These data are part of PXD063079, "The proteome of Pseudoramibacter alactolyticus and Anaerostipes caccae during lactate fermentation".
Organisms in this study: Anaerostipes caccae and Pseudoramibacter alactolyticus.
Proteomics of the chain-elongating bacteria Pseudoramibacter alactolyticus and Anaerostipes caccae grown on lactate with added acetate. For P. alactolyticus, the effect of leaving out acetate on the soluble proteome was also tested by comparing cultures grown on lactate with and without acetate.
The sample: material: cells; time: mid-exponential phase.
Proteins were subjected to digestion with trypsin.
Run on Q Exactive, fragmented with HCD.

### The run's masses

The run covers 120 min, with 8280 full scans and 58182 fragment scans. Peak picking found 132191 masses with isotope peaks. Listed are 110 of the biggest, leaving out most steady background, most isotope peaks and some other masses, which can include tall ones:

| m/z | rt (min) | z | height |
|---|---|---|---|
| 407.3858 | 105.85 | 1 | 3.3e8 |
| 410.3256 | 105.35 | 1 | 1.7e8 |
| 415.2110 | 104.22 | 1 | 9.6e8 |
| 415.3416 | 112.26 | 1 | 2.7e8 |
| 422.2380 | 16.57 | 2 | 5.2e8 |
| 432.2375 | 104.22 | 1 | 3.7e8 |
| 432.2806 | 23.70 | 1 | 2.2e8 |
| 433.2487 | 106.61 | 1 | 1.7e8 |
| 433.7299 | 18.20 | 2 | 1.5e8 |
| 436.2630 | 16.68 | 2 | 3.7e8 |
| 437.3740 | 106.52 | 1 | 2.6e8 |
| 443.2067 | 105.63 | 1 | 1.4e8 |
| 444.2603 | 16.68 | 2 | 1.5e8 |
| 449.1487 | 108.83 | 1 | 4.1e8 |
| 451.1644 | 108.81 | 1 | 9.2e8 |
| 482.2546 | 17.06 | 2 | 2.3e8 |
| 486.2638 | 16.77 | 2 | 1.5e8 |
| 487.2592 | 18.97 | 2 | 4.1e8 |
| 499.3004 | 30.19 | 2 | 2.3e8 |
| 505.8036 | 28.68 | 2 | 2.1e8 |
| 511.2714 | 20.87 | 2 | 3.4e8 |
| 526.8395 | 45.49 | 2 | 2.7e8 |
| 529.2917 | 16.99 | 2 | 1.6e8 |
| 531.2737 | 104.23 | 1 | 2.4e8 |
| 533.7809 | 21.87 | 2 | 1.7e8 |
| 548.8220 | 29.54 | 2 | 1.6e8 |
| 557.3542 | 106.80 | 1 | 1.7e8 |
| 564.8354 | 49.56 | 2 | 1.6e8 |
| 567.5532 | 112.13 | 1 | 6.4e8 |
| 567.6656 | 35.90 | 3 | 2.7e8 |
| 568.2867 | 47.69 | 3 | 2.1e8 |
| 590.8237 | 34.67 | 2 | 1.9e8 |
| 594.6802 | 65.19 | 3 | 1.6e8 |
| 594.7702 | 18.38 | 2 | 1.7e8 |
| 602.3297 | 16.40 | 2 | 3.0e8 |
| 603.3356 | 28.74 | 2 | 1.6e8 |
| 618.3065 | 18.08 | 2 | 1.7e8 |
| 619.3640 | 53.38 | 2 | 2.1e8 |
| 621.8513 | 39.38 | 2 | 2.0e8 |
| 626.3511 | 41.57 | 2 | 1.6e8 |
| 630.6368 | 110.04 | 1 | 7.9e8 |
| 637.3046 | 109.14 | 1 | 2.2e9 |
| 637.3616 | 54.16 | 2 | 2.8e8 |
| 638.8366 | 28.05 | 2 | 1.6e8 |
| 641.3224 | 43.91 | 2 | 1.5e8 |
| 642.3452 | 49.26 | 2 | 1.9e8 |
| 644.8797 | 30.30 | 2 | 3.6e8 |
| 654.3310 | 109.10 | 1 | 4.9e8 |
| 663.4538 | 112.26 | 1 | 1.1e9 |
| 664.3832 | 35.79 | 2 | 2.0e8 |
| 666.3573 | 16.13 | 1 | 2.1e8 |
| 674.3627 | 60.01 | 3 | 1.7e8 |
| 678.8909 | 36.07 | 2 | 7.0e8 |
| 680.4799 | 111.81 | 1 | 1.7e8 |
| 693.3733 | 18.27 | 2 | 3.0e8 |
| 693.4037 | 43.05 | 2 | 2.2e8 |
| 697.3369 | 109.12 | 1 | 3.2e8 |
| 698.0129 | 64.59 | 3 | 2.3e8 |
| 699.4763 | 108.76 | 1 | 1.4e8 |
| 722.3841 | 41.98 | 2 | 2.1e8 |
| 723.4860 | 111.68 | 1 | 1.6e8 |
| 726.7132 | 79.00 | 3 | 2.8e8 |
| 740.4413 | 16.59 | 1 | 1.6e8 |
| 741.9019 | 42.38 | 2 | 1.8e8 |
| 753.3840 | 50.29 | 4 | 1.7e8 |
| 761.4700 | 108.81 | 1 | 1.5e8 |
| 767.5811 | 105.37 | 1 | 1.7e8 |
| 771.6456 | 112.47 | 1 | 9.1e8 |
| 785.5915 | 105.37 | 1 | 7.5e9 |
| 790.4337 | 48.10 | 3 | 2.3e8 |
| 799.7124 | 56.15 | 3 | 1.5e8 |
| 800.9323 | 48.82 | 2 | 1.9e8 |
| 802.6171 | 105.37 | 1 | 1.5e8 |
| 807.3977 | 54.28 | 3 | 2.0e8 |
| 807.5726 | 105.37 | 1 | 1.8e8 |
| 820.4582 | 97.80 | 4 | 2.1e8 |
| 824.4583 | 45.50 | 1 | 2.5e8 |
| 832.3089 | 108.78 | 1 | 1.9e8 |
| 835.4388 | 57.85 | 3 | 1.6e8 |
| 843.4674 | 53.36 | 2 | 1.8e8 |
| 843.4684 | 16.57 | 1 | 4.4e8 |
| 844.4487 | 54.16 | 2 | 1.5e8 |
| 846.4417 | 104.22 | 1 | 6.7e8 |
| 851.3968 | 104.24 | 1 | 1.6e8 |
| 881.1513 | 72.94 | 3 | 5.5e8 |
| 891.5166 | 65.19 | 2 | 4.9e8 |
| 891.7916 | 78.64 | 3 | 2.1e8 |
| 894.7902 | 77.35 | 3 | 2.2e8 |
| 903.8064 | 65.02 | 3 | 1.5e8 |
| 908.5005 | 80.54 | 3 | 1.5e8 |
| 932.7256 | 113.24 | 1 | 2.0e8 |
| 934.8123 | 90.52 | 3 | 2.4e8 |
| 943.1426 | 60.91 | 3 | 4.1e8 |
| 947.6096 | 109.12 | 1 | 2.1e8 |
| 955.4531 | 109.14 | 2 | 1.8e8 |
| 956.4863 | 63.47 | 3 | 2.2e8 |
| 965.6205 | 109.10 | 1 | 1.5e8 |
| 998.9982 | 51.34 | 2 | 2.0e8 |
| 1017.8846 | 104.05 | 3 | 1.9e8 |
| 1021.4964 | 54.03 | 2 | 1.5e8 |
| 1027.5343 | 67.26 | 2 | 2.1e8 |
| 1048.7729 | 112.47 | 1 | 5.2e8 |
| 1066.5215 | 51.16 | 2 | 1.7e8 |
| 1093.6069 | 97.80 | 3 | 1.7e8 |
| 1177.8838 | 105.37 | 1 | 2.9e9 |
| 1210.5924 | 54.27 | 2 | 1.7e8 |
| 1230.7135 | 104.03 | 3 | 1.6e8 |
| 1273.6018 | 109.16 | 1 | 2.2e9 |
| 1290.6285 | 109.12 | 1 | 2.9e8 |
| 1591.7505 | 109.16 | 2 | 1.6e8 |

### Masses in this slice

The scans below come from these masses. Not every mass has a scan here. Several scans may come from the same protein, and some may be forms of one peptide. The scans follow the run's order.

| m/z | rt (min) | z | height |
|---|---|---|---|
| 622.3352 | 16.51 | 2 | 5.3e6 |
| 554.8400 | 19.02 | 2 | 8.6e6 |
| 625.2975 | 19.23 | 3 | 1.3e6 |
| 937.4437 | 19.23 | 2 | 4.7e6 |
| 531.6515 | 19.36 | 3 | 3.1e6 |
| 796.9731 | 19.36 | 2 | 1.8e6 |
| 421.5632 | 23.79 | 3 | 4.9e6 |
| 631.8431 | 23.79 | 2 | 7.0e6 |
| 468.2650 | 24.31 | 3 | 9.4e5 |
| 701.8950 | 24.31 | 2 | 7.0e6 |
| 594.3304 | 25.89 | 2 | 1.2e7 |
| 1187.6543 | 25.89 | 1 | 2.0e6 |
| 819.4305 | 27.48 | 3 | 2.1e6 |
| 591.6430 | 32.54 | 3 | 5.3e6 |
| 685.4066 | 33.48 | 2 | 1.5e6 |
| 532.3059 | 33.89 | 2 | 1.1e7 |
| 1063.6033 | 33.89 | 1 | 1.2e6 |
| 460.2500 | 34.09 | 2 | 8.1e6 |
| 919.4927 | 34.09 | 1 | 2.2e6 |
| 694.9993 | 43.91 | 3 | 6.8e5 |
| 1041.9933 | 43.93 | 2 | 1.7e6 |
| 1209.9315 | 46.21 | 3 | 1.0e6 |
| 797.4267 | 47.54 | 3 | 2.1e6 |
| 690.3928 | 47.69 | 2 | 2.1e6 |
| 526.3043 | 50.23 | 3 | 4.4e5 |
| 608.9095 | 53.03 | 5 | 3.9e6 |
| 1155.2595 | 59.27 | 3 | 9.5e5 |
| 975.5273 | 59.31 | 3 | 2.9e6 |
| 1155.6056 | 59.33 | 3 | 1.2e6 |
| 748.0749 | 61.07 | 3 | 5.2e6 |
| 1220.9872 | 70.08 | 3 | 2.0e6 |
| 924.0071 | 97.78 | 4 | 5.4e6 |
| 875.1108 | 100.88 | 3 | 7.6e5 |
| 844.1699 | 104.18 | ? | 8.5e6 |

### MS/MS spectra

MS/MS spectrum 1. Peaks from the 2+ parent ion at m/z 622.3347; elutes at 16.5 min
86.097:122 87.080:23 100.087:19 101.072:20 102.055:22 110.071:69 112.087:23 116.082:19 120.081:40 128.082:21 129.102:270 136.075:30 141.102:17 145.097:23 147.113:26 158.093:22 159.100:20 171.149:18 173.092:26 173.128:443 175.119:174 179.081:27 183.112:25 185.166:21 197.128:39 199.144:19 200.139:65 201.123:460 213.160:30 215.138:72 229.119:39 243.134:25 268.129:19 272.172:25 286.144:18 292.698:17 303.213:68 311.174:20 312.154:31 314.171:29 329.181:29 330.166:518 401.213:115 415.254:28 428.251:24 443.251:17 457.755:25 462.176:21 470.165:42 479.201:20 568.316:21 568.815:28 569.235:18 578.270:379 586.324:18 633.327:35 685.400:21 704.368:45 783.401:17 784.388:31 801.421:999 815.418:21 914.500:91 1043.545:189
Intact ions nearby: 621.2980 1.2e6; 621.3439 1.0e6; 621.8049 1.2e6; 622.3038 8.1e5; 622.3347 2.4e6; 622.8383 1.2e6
Fragment ions: 175.12 is y1; 303.21 is y2; 633.33 is y5; 704.37 is y6; 801.42 is y7; 401.21 is y7^2; 914.50 is y8; 457.76 is y8^2; 1043.55 is y9; 201.12 is b2; 330.17 is b3; 443.25 is b4; 158.09 is y1-17; 783.40 is y7-18; 784.39 is y7-17; 183.11 is b2-18; 312.15 is b3-18; 173.13 is a2; 415.25 is a4; 215.14 is internal EI-28; 229.12 is internal VE; 243.13 is internal EI; 86.10 is immonium L/I; 102.06 is immonium E; 112.09 is immonium R-17
ID: TVEIPASNEKR
Probability correct: 0.99

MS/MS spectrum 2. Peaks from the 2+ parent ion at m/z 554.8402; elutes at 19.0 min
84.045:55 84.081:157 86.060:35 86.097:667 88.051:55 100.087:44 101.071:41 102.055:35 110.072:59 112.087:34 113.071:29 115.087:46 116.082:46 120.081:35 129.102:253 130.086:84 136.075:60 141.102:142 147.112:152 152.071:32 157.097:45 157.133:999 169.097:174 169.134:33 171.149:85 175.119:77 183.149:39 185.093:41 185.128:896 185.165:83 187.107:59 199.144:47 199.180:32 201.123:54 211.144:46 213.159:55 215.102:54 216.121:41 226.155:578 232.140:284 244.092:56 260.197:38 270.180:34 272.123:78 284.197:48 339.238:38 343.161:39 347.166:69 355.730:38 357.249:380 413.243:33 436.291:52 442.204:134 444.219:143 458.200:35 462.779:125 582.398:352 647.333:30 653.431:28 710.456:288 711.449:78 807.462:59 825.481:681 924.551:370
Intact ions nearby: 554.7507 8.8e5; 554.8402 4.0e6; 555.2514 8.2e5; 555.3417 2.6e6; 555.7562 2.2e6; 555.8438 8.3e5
Fragment ions: 147.11 is y1; 260.20 is y2; 357.25 is y3; 582.40 is y5; 653.43 is y6; 710.46 is y7; 355.73 is y7^2; 825.48 is y8; 413.24 is y8^2; 924.55 is y9; 462.78 is y9^2; 185.13 is b2; 284.20 is b3; 129.10 is y1-18; 130.09 is y1-17; 339.24 is y3-18; 157.13 is a2; 141.10 is internal AP-28; 169.10 is internal AP; 183.15 is internal PL-28; 185.17 is internal LV-28; 187.11 is internal VD-28; 211.14 is internal PL; 213.16 is internal LV; 215.10 is internal VD; 226.16 is internal PK; 244.09 is internal DGA; 272.12 is internal VDG; 343.16 is internal VDGA; 436.29 is internal PKPL; 84.08 is immonium K-17; 86.10 is immonium L/I
ID: ALVDGAPKPLK
Probability correct: 0.99

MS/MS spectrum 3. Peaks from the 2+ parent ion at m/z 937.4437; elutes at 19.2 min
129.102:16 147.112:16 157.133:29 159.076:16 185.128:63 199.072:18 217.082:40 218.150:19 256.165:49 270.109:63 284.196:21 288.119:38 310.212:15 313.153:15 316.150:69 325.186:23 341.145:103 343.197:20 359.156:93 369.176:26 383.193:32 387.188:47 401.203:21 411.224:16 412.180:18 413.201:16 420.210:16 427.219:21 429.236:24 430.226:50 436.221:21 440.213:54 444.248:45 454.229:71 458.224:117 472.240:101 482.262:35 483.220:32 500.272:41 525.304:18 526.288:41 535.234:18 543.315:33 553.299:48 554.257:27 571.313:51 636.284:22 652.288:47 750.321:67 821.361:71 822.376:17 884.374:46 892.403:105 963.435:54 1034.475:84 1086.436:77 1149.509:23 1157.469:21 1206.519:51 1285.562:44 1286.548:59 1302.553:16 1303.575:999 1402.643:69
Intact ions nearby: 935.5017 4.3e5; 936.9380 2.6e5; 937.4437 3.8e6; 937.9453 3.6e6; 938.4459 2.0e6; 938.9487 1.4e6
Fragment ions: 147.11 is y1; 218.15 is y2; 420.21 is y4; 535.23 is y5; 636.28 is y6; 750.32 is y7; 821.36 is y8; 892.40 is y9; 963.44 is y10; 1034.48 is y11; 1149.51 is y12; 1206.52 is y13; 1303.58 is y14; 652.29 is y14^2; 1402.64 is y15; 185.13 is b2; 256.17 is b3; 343.20 is b4; 472.24 is b5; 571.31 is b6; 129.10 is y1-18; 316.15 is y3-17; 1285.56 is y14-18; 1286.55 is y14-17; 325.19 is b4-18; 454.23 is b5-18; 553.30 is b6-18; 157.13 is a2; 444.25 is a5; 543.32 is a6; 159.08 is internal AS; 199.07 is internal SE-18; 217.08 is internal SE; 270.11 is internal PGD; 288.12 is internal ASE; 341.15 is internal PGDA; 359.16 is internal AASE; 369.18 is internal VPGD; 383.19 is internal EVPG; 387.19 is internal ASEV; 412.18 is internal PGDAA; 413.20 is internal SEVP; 483.22 is internal PGDAAA
ID: IAASEVPGDAAAANTDSDAK
Probability correct: 0.99

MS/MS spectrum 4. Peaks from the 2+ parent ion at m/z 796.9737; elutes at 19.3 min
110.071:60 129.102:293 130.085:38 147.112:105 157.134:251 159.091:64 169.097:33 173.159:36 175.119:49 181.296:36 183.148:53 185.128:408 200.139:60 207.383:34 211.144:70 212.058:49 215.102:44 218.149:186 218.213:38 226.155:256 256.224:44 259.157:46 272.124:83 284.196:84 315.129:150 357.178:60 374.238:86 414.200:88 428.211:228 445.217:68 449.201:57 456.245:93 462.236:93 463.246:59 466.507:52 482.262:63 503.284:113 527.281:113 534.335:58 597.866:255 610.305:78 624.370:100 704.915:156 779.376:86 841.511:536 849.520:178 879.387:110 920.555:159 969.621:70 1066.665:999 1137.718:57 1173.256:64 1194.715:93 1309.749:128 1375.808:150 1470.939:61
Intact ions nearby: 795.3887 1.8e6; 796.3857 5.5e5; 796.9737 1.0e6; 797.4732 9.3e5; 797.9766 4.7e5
Compared with scan 2, the neutral mass is about 484.27 Da heavier. The peaks in common include scan 2's b2, b3 and y1. Moved by the same mass, divided by the ion's charge: scan 2's y3 to 841.51 (y8 here), y5 to 1066.67 (y10 here), y6 to 1137.72 (y11 here), y7 to 1194.72 (y12 here), y7^2 to 597.87 (y12^2 here).
Fragment ions: 147.11 is y1; 218.15 is y2; 374.24 is y4; 503.28 is y5; 841.51 is y8; 969.62 is y9; 1066.67 is y10; 1137.72 is y11; 1194.72 is y12; 597.87 is y12^2; 1309.75 is y13; 704.92 is y14^2; 185.13 is b2; 284.20 is b3; 456.25 is b5; 527.28 is b6; 1375.81 is b14; 129.10 is y1-18; 130.09 is y1-17; 200.14 is y2-18; 157.13 is a2; 169.10 is internal AP; 183.15 is internal PL-28; 211.14 is internal PL; 215.10 is internal VD; 226.16 is internal PK; 272.12 is internal VDG; 357.18 is internal EGVA; 624.37 is internal PLKEGV
ID: ALVDGAPKPLKEGVAK
Probability correct: 0.99

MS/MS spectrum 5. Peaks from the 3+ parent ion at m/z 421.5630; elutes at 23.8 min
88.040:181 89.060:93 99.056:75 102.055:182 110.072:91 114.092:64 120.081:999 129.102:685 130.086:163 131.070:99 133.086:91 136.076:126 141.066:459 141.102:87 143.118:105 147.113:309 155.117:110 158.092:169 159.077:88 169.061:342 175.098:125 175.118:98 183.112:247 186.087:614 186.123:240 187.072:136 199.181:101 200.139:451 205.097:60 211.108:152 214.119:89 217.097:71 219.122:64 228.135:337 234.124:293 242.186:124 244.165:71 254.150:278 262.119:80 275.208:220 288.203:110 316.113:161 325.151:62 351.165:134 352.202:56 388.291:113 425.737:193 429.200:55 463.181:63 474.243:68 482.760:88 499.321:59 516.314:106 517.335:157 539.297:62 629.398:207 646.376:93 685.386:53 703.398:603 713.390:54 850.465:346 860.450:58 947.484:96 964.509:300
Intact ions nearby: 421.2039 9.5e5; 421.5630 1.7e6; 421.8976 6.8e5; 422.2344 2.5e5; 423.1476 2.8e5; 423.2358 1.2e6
Fragment ions: 147.11 is y1; 275.21 is y2; 388.29 is y3; 517.34 is y4; 646.38 is y5; 703.40 is y6; 352.20 is y6^2; 850.47 is y7; 425.74 is y7^2; 964.51 is y8; 482.76 is y8^2; 539.30 is y9^2; 186.09 is b2; 129.10 is y1-18; 130.09 is y1-17; 499.32 is y4-18; 685.39 is y6-18; 947.48 is y8-17; 474.24 is y8-17^2; 169.06 is b2-17; 158.09 is a2; 159.08 is internal GE-28; 187.07 is internal GE; 200.14 is internal NI-28; 205.10 is internal FG; 228.14 is internal NI; 234.12 is internal NF-28; 242.19 is internal LK; 262.12 is internal NF; 316.11 is internal GEE; 429.20 is internal GEEL; 463.18 is internal FGEE; 102.06 is immonium E; 120.08 is immonium F
ID: ANINFGEELKK
Probability correct: 0.99

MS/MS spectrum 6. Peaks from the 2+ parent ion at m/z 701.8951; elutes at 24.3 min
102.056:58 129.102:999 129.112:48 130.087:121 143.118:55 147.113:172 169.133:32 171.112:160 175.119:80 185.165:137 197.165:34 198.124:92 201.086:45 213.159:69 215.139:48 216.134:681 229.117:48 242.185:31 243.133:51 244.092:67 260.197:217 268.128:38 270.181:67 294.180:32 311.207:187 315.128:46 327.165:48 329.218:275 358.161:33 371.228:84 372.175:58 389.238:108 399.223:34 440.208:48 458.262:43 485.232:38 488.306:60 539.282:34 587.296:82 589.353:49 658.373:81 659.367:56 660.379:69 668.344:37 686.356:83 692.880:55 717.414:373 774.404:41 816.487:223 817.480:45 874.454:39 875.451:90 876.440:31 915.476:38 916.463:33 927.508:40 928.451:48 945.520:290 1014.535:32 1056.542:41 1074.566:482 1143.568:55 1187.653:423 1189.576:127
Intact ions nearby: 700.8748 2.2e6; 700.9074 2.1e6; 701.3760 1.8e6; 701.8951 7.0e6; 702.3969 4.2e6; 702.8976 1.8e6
Fragment ions: 147.11 is y1; 260.20 is y2; 389.24 is y3; 488.31 is y4; 589.35 is y5; 717.41 is y7; 816.49 is y8; 945.52 is y9; 1074.57 is y10; 1187.65 is y11; 658.37 is y12^2; 216.13 is b2; 329.22 is b3; 458.26 is b4; 587.30 is b5; 915.48 is b9; 1014.54 is b10; 129.10 is y1-18; 130.09 is y1-17; 242.19 is y2-18; 371.23 is y3-18; 927.51 is y9-18; 1056.54 is y10-18; 198.12 is b2-18; 311.21 is b3-18; 692.88 is p-18^2; 215.14 is internal IE-28; 229.12 is internal EV; 243.13 is internal IE; 358.16 is internal EEV; 372.18 is internal IEE; 102.06 is immonium E
ID: SKIEEVGATVELK
Probability correct: 0.99

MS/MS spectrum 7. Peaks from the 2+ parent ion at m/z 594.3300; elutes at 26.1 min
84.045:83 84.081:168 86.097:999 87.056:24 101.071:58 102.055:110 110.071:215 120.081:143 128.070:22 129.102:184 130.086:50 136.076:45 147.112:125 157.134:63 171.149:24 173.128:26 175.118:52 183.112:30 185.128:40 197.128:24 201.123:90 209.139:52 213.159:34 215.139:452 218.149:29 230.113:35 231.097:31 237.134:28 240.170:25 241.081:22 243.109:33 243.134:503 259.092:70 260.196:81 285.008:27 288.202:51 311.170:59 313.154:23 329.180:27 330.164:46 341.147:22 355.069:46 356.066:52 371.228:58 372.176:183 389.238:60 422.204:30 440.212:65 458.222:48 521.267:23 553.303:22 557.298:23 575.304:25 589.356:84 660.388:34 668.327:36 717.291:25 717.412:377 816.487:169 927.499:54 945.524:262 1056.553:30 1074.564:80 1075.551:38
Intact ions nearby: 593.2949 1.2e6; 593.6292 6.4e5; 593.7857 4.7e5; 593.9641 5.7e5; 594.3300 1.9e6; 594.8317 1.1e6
Compared with scan 6, this peptide measures about 215.13 Da lighter. Shared peaks include scan 6's y1, y2, y3, y5, y7, y8, y9 and y10. Moved by the same mass: scan 6's b4 to 243.13 (b2 here), b5 to 372.18 (b3 here).
Fragment ions: 147.11 is y1; 260.20 is y2; 389.24 is y3; 589.36 is y5; 660.39 is y6; 717.41 is y7; 816.49 is y8; 945.52 is y9; 1074.56 is y10; 243.13 is b2; 372.18 is b3; 129.10 is y1-18; 130.09 is y1-17; 371.23 is y3-18; 1056.55 is y10-18; 215.14 is a2; 173.13 is internal TV-28; 183.11 is internal TV-18; 201.12 is internal TV; 230.11 is internal GAT; 231.10 is internal EE-28; 241.08 is internal EE-18; 259.09 is internal EE; 329.18 is internal VGAT; 330.16 is internal TVE; 84.05 is immonium E-18; 84.08 is immonium K-17; 86.10 is immonium L/I; 102.06 is immonium E
ID: IEEVGATVELK
Probability correct: 0.99

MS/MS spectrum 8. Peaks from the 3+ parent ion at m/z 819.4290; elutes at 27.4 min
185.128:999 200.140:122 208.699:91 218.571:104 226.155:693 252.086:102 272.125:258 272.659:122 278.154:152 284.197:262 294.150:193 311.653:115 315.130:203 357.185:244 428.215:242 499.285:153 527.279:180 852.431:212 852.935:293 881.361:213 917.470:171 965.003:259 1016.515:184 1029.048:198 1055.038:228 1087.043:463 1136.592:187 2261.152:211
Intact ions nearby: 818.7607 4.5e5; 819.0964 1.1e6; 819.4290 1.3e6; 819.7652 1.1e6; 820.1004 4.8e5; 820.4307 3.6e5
Fragment ions: 294.15 is y2; 881.36 is y7; 852.43 is y15^2; 965.00 is y17^2; 1029.05 is y19^2; 185.13 is b2; 284.20 is b3; 527.28 is b6; 499.29 is a6; 272.13 is internal VDG; 852.94 is y15^2 M+1
ID: ALVDGAPKPLKEGVAKEEAEEM(ox)K as its M+1 isotope
Probability correct: 0.90

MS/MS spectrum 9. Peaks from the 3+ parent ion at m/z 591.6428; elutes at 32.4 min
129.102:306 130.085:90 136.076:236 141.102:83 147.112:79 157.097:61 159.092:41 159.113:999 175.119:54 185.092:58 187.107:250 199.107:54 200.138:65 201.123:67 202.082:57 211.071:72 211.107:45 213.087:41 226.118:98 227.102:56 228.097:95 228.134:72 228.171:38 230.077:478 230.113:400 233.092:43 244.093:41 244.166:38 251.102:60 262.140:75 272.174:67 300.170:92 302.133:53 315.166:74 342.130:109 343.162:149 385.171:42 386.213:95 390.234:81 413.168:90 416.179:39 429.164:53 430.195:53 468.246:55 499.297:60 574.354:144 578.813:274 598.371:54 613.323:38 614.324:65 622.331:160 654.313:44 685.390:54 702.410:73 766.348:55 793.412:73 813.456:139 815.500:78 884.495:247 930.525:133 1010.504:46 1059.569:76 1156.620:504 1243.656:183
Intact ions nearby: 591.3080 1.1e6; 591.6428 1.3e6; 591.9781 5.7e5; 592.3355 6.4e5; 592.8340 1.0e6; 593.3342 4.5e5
Fragment ions: 147.11 is y1; 262.14 is y2; 390.23 is y3; 574.35 is y5; 702.41 is y6; 815.50 is y7; 930.53 is y8; 1059.57 is y9; 1156.62 is y10; 578.81 is y10^2; 1243.66 is y11; 622.33 is y11^2; 793.41 is y14^2; 187.11 is b2; 302.13 is b3; 416.18 is b4; 129.10 is y1-18; 130.09 is y1-17; 685.39 is y6-17; 613.32 is y11-18^2; 159.11 is a2; 157.10 is internal SP-28; 185.09 is internal SP; 199.11 is internal PE-28; 200.14 is internal NL-28; 201.12 is internal LS; 202.08 is internal DN-28; 227.10 is internal PE; 228.13 is internal NL; 230.08 is internal DN; 315.17 is internal NLS; 342.13 is internal PED; 343.16 is internal DNL; 429.16 is internal SPED; 430.20 is internal DNLS; 654.31 is internal PEDLQA
ID: SVDNLSPEDLQALKDK as its M+1 isotope
Probability correct: 0.99

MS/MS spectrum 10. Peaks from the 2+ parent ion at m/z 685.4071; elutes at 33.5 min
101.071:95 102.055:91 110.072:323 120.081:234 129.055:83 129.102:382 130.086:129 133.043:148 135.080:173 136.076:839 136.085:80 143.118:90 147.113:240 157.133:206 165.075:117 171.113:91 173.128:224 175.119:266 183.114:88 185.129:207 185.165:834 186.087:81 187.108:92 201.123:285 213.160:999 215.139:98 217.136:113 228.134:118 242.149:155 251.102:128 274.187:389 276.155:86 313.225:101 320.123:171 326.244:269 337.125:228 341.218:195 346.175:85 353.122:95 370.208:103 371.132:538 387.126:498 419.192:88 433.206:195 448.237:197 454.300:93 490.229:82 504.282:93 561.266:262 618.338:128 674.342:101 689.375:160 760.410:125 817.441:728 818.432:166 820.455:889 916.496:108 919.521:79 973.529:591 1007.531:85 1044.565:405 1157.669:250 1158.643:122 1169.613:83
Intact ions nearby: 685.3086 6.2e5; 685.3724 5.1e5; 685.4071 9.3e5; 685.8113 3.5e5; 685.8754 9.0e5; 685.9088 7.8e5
Fragment ions: 147.11 is y1; 276.16 is y2; 448.24 is y4; 618.34 is y6; 689.38 is y7; 760.41 is y8; 817.44 is y9; 916.50 is y10; 973.53 is y11; 1044.57 is y12; 1157.67 is y13; 213.16 is b2; 326.24 is b3; 454.30 is b5; 129.10 is y1-18; 130.09 is y1-17; 185.17 is a2; 228.13 is internal AGV; 242.15 is internal LAG; 341.22 is internal VLAG; 102.06 is immonium E
ID: IVLAGVGAAAVTAEK
Probability correct: 0.99

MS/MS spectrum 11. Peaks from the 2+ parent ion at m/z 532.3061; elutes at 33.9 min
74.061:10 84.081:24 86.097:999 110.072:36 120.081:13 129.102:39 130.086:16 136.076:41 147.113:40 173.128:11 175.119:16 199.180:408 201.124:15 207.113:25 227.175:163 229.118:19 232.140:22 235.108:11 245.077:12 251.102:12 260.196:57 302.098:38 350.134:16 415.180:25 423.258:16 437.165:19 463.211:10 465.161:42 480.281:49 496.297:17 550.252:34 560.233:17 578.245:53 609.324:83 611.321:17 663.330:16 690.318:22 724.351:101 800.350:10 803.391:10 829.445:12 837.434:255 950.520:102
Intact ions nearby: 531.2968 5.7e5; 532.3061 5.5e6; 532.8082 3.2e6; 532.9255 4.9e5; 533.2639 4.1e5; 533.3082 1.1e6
Fragment ions: 147.11 is y1; 260.20 is y2; 423.26 is y3; 480.28 is y4; 609.32 is y5; 724.35 is y6; 837.43 is y7; 950.52 is y8; 227.18 is b2; 129.10 is y1-18; 130.09 is y1-17; 199.18 is a2; 201.12 is internal LD-28; 229.12 is internal LD; 245.08 is internal DE; 302.10 is internal DEG; 350.13 is internal EGY; 415.18 is internal LDEG; 465.16 is internal DEGY; 84.08 is immonium K-17; 86.10 is immonium L/I; 136.08 is immonium Y
ID: ILLDEGYIK
Probability correct: 0.99

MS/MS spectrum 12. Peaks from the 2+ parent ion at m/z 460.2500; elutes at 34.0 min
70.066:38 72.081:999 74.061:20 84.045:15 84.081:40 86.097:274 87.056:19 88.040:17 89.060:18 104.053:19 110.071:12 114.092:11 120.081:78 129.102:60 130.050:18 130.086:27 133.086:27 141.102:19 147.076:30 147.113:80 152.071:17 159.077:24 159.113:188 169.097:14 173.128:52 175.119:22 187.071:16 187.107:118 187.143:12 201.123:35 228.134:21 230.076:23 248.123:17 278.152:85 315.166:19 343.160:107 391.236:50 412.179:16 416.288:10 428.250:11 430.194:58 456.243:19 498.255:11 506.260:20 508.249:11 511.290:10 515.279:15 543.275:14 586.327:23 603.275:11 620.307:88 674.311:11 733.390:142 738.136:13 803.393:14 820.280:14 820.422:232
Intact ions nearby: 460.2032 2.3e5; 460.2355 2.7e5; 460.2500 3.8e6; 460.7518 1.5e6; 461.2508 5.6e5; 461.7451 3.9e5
Fragment ions: 147.11 is y1; 278.15 is y2; 391.24 is y3; 506.26 is y4; 620.31 is y5; 733.39 is y6; 820.42 is y7; 187.11 is b2; 129.10 is y1-18; 130.09 is y1-17; 603.28 is y5-17; 803.39 is y7-17; 169.10 is b2-18; 159.11 is a2; 173.13 is internal SL-28; 201.12 is internal SL; 228.13 is internal LN; 230.08 is internal ND; 315.17 is internal SLN; 343.16 is internal LND; 430.19 is internal SLND; 456.24 is internal LNDL; 72.08 is immonium V; 84.08 is immonium K-17; 86.10 is immonium L/I; 87.06 is immonium N; 88.04 is immonium D; 104.05 is immonium M
ID: VSLNDLMK
Probability correct: 0.99

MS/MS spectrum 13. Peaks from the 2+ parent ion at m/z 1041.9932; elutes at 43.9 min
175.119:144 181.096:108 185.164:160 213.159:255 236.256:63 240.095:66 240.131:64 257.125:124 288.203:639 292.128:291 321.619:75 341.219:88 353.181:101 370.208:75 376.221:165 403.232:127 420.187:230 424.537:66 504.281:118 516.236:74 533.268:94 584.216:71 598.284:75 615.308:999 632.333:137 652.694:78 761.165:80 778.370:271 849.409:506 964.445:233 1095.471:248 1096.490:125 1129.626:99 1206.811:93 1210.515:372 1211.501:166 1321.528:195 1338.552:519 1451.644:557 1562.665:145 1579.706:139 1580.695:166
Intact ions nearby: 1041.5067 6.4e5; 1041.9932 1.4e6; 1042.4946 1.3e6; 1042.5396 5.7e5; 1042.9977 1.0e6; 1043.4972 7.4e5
Fragment ions: 175.12 is y1; 288.20 is y2; 403.23 is y3; 615.31 is y5; 778.37 is y6; 849.41 is y7; 964.45 is y8; 1095.47 is y9; 1210.52 is y10; 1338.55 is y11; 1451.64 is y12; 1579.71 is y13; 213.16 is b2; 376.22 is b3; 504.28 is b4; 632.33 is b5; 598.28 is y5-17; 1321.53 is y11-17; 1562.67 is y13-17; 185.16 is a2; 257.13 is internal QQ; 292.13 is internal YQ; 370.21 is internal QQL; 420.19 is internal YQQ; 533.27 is internal LYQQ
ID: VLYQQLQDMDAYPDDIR
Probability correct: 0.99

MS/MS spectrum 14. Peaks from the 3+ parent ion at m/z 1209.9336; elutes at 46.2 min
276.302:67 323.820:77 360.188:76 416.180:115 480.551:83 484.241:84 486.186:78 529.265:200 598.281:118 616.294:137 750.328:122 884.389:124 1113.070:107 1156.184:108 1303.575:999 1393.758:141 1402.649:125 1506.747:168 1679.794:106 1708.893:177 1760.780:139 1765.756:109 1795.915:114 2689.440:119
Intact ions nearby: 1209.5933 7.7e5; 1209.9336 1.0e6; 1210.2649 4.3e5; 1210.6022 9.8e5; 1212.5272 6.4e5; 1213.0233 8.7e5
Fragment ions: 750.33 is y7; 1303.58 is y14; 1402.65 is y15; 1760.78 is y19; 416.18 is b4; 529.27 is b5; 616.29 is b6; 1113.07 is b21^2; 598.28 is b6-18
ID: SVDNLSPEDLQALKDKIAASEVPGDAAAANTDSDAK as its M+1 isotope
Probability correct: 0.60

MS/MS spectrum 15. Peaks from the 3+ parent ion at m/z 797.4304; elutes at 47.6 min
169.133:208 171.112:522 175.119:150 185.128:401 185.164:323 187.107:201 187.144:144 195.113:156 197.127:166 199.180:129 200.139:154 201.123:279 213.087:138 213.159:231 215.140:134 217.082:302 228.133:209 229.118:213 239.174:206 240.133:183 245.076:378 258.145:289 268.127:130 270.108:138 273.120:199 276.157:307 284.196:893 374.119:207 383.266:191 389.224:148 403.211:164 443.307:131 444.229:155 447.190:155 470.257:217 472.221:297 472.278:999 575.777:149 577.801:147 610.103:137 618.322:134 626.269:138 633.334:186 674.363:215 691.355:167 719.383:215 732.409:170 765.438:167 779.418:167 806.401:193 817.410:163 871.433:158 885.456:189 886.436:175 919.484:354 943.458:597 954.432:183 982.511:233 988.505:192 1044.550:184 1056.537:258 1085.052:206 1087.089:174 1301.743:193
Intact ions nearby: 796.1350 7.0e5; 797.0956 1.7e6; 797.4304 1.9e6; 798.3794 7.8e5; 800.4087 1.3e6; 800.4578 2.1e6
Fragment ions: -
ID: unassigned

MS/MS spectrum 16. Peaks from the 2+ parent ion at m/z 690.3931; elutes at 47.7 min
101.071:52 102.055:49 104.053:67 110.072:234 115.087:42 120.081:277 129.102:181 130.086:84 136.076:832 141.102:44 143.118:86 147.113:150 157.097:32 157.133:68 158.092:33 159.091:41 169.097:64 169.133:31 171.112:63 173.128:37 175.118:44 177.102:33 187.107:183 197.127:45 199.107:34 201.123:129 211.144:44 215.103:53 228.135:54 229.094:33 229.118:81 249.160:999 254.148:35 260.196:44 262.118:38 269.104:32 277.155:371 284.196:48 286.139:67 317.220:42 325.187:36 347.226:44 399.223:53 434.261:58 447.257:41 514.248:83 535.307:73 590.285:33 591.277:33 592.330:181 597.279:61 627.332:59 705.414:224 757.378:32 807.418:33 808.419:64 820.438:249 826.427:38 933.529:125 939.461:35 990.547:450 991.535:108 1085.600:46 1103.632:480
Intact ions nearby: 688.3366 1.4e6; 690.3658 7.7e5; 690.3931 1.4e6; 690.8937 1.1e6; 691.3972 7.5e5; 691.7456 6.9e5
Fragment ions: 147.11 is y1; 260.20 is y2; 347.23 is y3; 434.26 is y4; 535.31 is y5; 592.33 is y6; 705.41 is y7; 820.44 is y8; 933.53 is y9; 990.55 is y10; 1103.63 is y11; 277.16 is b2; 447.26 is b4; 129.10 is y1-18; 130.09 is y1-17; 249.16 is a2; 143.12 is internal LG-28; 171.11 is internal LG; 173.13 is internal SI-28; 201.12 is internal SI; 229.12 is internal LD; 284.20 is internal ILG; 286.14 is internal GLD; 399.22 is internal LGLD; 136.08 is immonium Y
ID: YILGLDLGTSSIK
Probability correct: 0.99

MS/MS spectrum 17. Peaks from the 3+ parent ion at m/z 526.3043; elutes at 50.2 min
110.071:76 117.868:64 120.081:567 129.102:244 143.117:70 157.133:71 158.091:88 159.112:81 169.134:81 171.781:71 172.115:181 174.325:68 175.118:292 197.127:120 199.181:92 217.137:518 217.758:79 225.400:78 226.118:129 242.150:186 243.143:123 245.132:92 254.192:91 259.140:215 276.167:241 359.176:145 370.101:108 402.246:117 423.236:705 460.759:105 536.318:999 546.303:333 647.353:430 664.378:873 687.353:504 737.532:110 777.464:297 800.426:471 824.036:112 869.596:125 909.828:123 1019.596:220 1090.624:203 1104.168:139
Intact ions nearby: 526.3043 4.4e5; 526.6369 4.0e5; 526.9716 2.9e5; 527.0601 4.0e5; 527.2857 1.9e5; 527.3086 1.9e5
Fragment ions: 175.12 is y1; 276.17 is y2; 423.24 is y3; 536.32 is y4; 664.38 is y5; 777.46 is y6; 1019.60 is y8; 1090.62 is y9; 245.13 is b2; 359.18 is b3; 687.35 is b6; 800.43 is b7; 158.09 is y1-17; 259.14 is y2-17; 647.35 is y5-17; 217.14 is a2; 242.15 is internal LQ; 243.14 is internal NK; 120.08 is immonium F
ID: MLNKAEILQLFTR
Probability correct: 0.90

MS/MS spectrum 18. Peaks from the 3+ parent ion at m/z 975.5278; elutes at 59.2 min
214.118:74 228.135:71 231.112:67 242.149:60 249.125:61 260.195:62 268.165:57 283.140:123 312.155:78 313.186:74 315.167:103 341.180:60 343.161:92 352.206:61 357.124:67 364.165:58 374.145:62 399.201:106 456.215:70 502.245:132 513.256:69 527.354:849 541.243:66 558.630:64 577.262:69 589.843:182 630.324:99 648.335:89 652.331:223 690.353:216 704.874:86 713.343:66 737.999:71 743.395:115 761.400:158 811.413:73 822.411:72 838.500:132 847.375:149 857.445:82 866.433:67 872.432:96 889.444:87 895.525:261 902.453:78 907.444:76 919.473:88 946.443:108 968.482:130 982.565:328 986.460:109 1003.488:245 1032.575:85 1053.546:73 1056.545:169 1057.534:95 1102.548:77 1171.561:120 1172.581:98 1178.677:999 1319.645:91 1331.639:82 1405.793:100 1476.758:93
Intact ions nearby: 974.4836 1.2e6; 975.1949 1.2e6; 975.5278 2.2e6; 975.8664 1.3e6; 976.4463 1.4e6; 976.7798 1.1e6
Fragment ions: 260.20 is y2; 527.35 is y5; 838.50 is y8; 895.53 is y9; 982.57 is y10; 1178.68 is y12; 589.84 is y12^2; 1405.79 is y14; 249.13 is b2; 577.26 is b5; 690.35 is b6; 889.44 is b8; 1003.49 is b9; 1171.56 is b11; 313.19 is y6-17^2; 231.11 is b2-18; 872.43 is b8-17; 986.46 is b9-17; 214.12 is internal VN; 228.14 is internal NL; 242.15 is internal QL; 268.17 is internal PAV; 283.14 is internal NPA; 312.16 is internal PVD; 315.17 is internal TVN; 341.18 is internal PVSG; 630.32 is internal PAFTVN
ID: FTAEQLAQNPAFTVNLPVSGPVDPAVIK as its M+1 isotope
Probability correct: 0.90

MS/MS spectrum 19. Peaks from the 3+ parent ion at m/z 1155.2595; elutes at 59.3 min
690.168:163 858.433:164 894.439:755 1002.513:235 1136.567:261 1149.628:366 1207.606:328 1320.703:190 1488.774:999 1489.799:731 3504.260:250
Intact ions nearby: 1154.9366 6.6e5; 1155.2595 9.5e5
Fragment ions: 894.44 is y7; 1136.57 is y9; 1207.61 is y10; 1488.77 is y13; 1149.63 is b11; 858.43 is b17-18^2
ID: DIDKIAAAHLTPVDGESVAAPAIAELPLTFEC(cam)K as its M+1 isotope
Probability correct: 0.60

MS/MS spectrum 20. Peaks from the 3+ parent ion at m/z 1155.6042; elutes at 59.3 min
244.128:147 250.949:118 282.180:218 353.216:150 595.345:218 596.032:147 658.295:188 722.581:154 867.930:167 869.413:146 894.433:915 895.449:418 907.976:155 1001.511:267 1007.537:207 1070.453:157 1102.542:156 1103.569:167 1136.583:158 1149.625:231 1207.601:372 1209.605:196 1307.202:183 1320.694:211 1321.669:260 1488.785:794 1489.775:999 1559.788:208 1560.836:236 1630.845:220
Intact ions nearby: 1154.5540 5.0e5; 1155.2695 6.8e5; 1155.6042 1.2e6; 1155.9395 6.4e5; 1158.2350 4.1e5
Fragment ions: 894.43 is y7; 1007.54 is y8; 1136.58 is y9; 1207.60 is y10; 1320.69 is y11; 1488.79 is y13; 1559.79 is y14; 1630.85 is y15; 1149.63 is b11; 907.98 is b18-18^2; 244.13 is internal DK; 282.18 is internal PAI; 353.22 is internal APAI; 595.35 is internal PAIAEL
ID: DIDKIAAAHLTPVDGESVAAPAIAELPLTFEC(cam)K as its M+2 isotope
Probability correct: 0.90

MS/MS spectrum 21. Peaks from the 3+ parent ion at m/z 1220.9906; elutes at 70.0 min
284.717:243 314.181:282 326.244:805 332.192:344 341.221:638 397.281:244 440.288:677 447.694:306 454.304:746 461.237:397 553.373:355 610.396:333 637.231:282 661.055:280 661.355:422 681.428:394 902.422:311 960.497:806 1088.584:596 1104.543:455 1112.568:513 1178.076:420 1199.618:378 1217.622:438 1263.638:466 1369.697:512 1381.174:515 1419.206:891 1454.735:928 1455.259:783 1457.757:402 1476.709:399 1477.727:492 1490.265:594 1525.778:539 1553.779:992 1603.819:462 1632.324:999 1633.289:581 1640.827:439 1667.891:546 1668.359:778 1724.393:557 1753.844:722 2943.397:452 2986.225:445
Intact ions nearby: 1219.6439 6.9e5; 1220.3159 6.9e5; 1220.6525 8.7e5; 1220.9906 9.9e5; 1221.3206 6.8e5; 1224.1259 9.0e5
Fragment ions: 332.19 is y3; 461.24 is y4; 661.36 is y6; 960.50 is y9; 1088.58 is y10; 1217.62 is y11; 1476.71 is y13; 1753.84 is y15; 1369.70 is y24^2; 1419.21 is y25^2; 1454.74 is y26^2; 1490.27 is y27^2; 1525.78 is y28^2; 1603.82 is y30^2; 1632.32 is y31^2; 1724.39 is y33^2; 326.24 is b3; 397.28 is b4; 454.30 is b5; 553.37 is b6; 610.40 is b7; 681.43 is b8; 314.18 is y3-18; 1199.62 is y11-18; 341.22 is internal LIN
ID: IVLAGVGAAAVTAEKAEQ(deam)LINYC(cam)VEKGEITVEQGK as its M+1 isotope
Probability correct: 0.70
Competing matches: IVLAGVGAAAVTAEKAEQLIN(deam)YC(cam)VEKGEITVEQGK as its M+1 isotope, probability 0.20

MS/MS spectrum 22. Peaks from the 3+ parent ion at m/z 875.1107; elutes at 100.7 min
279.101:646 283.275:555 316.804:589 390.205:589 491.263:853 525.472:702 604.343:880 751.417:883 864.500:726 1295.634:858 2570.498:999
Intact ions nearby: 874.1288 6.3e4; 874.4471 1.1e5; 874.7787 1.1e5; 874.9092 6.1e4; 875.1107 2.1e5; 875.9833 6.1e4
Fragment ions: 390.21 is y3; 491.26 is y4; 604.34 is y5; 751.42 is y6; 864.50 is y7; 279.10 is internal YD
ID: QPEGAQVIYDLLEDADIFLTNTR as its M+2 isotope
Probability correct: 0.60

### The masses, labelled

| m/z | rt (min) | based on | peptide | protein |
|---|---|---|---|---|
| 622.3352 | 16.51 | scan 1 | TVEIPASNEKR | rpsH |
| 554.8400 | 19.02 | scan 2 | ALVDGAPKPLK | rplL |
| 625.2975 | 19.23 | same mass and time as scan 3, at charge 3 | IAASEVPGDAAAANTDSDAK | Poly(Hydroxyalkanoate) granule-associated protein (E6MIP2) |
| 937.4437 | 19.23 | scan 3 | IAASEVPGDAAAANTDSDAK | Poly(Hydroxyalkanoate) granule-associated protein (E6MIP2) |
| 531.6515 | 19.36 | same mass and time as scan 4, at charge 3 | ALVDGAPKPLKEGVAK | rplL |
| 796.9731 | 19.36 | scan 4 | ALVDGAPKPLKEGVAK | rplL |
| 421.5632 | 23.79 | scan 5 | ANINFGEELKK | Poly(Hydroxyalkanoate) granule-associated protein (E6MIP2) |
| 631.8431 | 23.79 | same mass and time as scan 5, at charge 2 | ANINFGEELKK | Poly(Hydroxyalkanoate) granule-associated protein (E6MIP2) |
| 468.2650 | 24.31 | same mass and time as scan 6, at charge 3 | SKIEEVGATVELK | rplL |
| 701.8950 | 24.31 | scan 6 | SKIEEVGATVELK | rplL |
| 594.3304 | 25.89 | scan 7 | IEEVGATVELK | rplL |
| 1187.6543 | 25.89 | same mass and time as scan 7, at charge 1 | IEEVGATVELK | rplL |
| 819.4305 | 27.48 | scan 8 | ALVDGAPKPLKEGVAKEEAEEM(ox)K as its M+1 isotope | rplL |
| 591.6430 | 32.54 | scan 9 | SVDNLSPEDLQALKDK as its M+1 isotope | Poly(Hydroxyalkanoate) granule-associated protein (E6MIP2) |
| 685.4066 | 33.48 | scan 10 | IVLAGVGAAAVTAEK | Poly(Hydroxyalkanoate) granule-associated protein (E6MIP2) |
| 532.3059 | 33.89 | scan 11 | ILLDEGYIK | rpsH |
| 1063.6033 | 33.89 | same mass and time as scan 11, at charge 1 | ILLDEGYIK | rpsH |
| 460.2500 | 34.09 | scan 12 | VSLNDLMK | Poly(Hydroxyalkanoate) granule-associated protein (E6MIP2) |
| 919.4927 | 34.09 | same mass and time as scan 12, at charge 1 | VSLNDLMK | Poly(Hydroxyalkanoate) granule-associated protein (E6MIP2) |
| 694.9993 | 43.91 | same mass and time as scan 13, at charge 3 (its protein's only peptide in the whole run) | VLYQQLQDMDAYPDDIR | Flavin reductase like domain-containing protein (E6MDM6) (rests on one peptide) |
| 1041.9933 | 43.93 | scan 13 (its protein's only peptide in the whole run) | VLYQQLQDMDAYPDDIR | Flavin reductase like domain-containing protein (E6MDM6) (rests on one peptide) |
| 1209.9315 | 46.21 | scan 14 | SVDNLSPEDLQALKDKIAASEVPGDAAAANTDSDAK as its M+1 isotope (uncertain) | Poly(Hydroxyalkanoate) granule-associated protein (E6MIP2), if the peptide is right |
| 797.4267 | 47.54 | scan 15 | unlabelled | - |
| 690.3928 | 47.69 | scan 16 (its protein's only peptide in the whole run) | YILGLDLGTSSIK | xylB (rests on one peptide) |
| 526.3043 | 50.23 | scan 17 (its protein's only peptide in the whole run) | MLNKAEILQLFTR | Core-binding (CB) domain-containing protein (E6MED1) (rests on one peptide) |
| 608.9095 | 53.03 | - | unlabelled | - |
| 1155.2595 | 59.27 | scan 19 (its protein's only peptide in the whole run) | DIDKIAAAHLTPVDGESVAAPAIAELPLTFEC(cam)K as its M+1 isotope (uncertain) | Flavin reductase like domain-containing protein (E6MDM6), if the peptide is right (rests on one peptide) |
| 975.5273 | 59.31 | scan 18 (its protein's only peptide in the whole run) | FTAEQLAQNPAFTVNLPVSGPVDPAVIK as its M+1 isotope | Flavin reductase like domain-containing protein (E6MDM6) (rests on one peptide) |
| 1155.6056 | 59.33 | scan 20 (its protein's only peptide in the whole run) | DIDKIAAAHLTPVDGESVAAPAIAELPLTFEC(cam)K as its M+2 isotope | Flavin reductase like domain-containing protein (E6MDM6) (rests on one peptide) |
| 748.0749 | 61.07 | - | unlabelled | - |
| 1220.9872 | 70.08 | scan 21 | IVLAGVGAAAVTAEKAEQ(deam)LINYC(cam)VEKGEITVEQGK as its M+1 isotope (uncertain) | Poly(Hydroxyalkanoate) granule-associated protein (E6MIP2) |
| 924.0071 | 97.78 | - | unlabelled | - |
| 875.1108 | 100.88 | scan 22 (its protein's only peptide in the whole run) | QPEGAQVIYDLLEDADIFLTNTR as its M+2 isotope (uncertain) | CoA-transferase family III protein (E6MJ47), if the peptide is right (rests on one peptide) |
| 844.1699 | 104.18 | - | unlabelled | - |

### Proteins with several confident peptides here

- Scans 1 and 11: 2 peptides of Small ribosomal subunit protein uS8 (rpsH, E6MHL2). These scans cover residues 24-34 and 39-47 of its 132 residues.
- Scans 2, 4, 6, 7 and 8: 5 peptides of Large ribosomal subunit protein bL12 (rplL, E6MHS8). These scans cover residues 90-125 of its 125 residues.
- Scans 3, 5, 9, 10, 12 and 21: 6 peptides of Poly(Hydroxyalkanoate) granule-associated protein (HMP0721_1877, E6MIP2). These scans cover residues 2-47 and 79-122 of its 122 residues. Scan 14 may belong here too.
- Scans 13, 18 and 20: 3 peptides of Flavin reductase like domain-containing protein (HMP0721_0108, E6MDM6). These scans cover residues 61-88 and 97-146 of its 182 residues. Scan 19 may belong here too.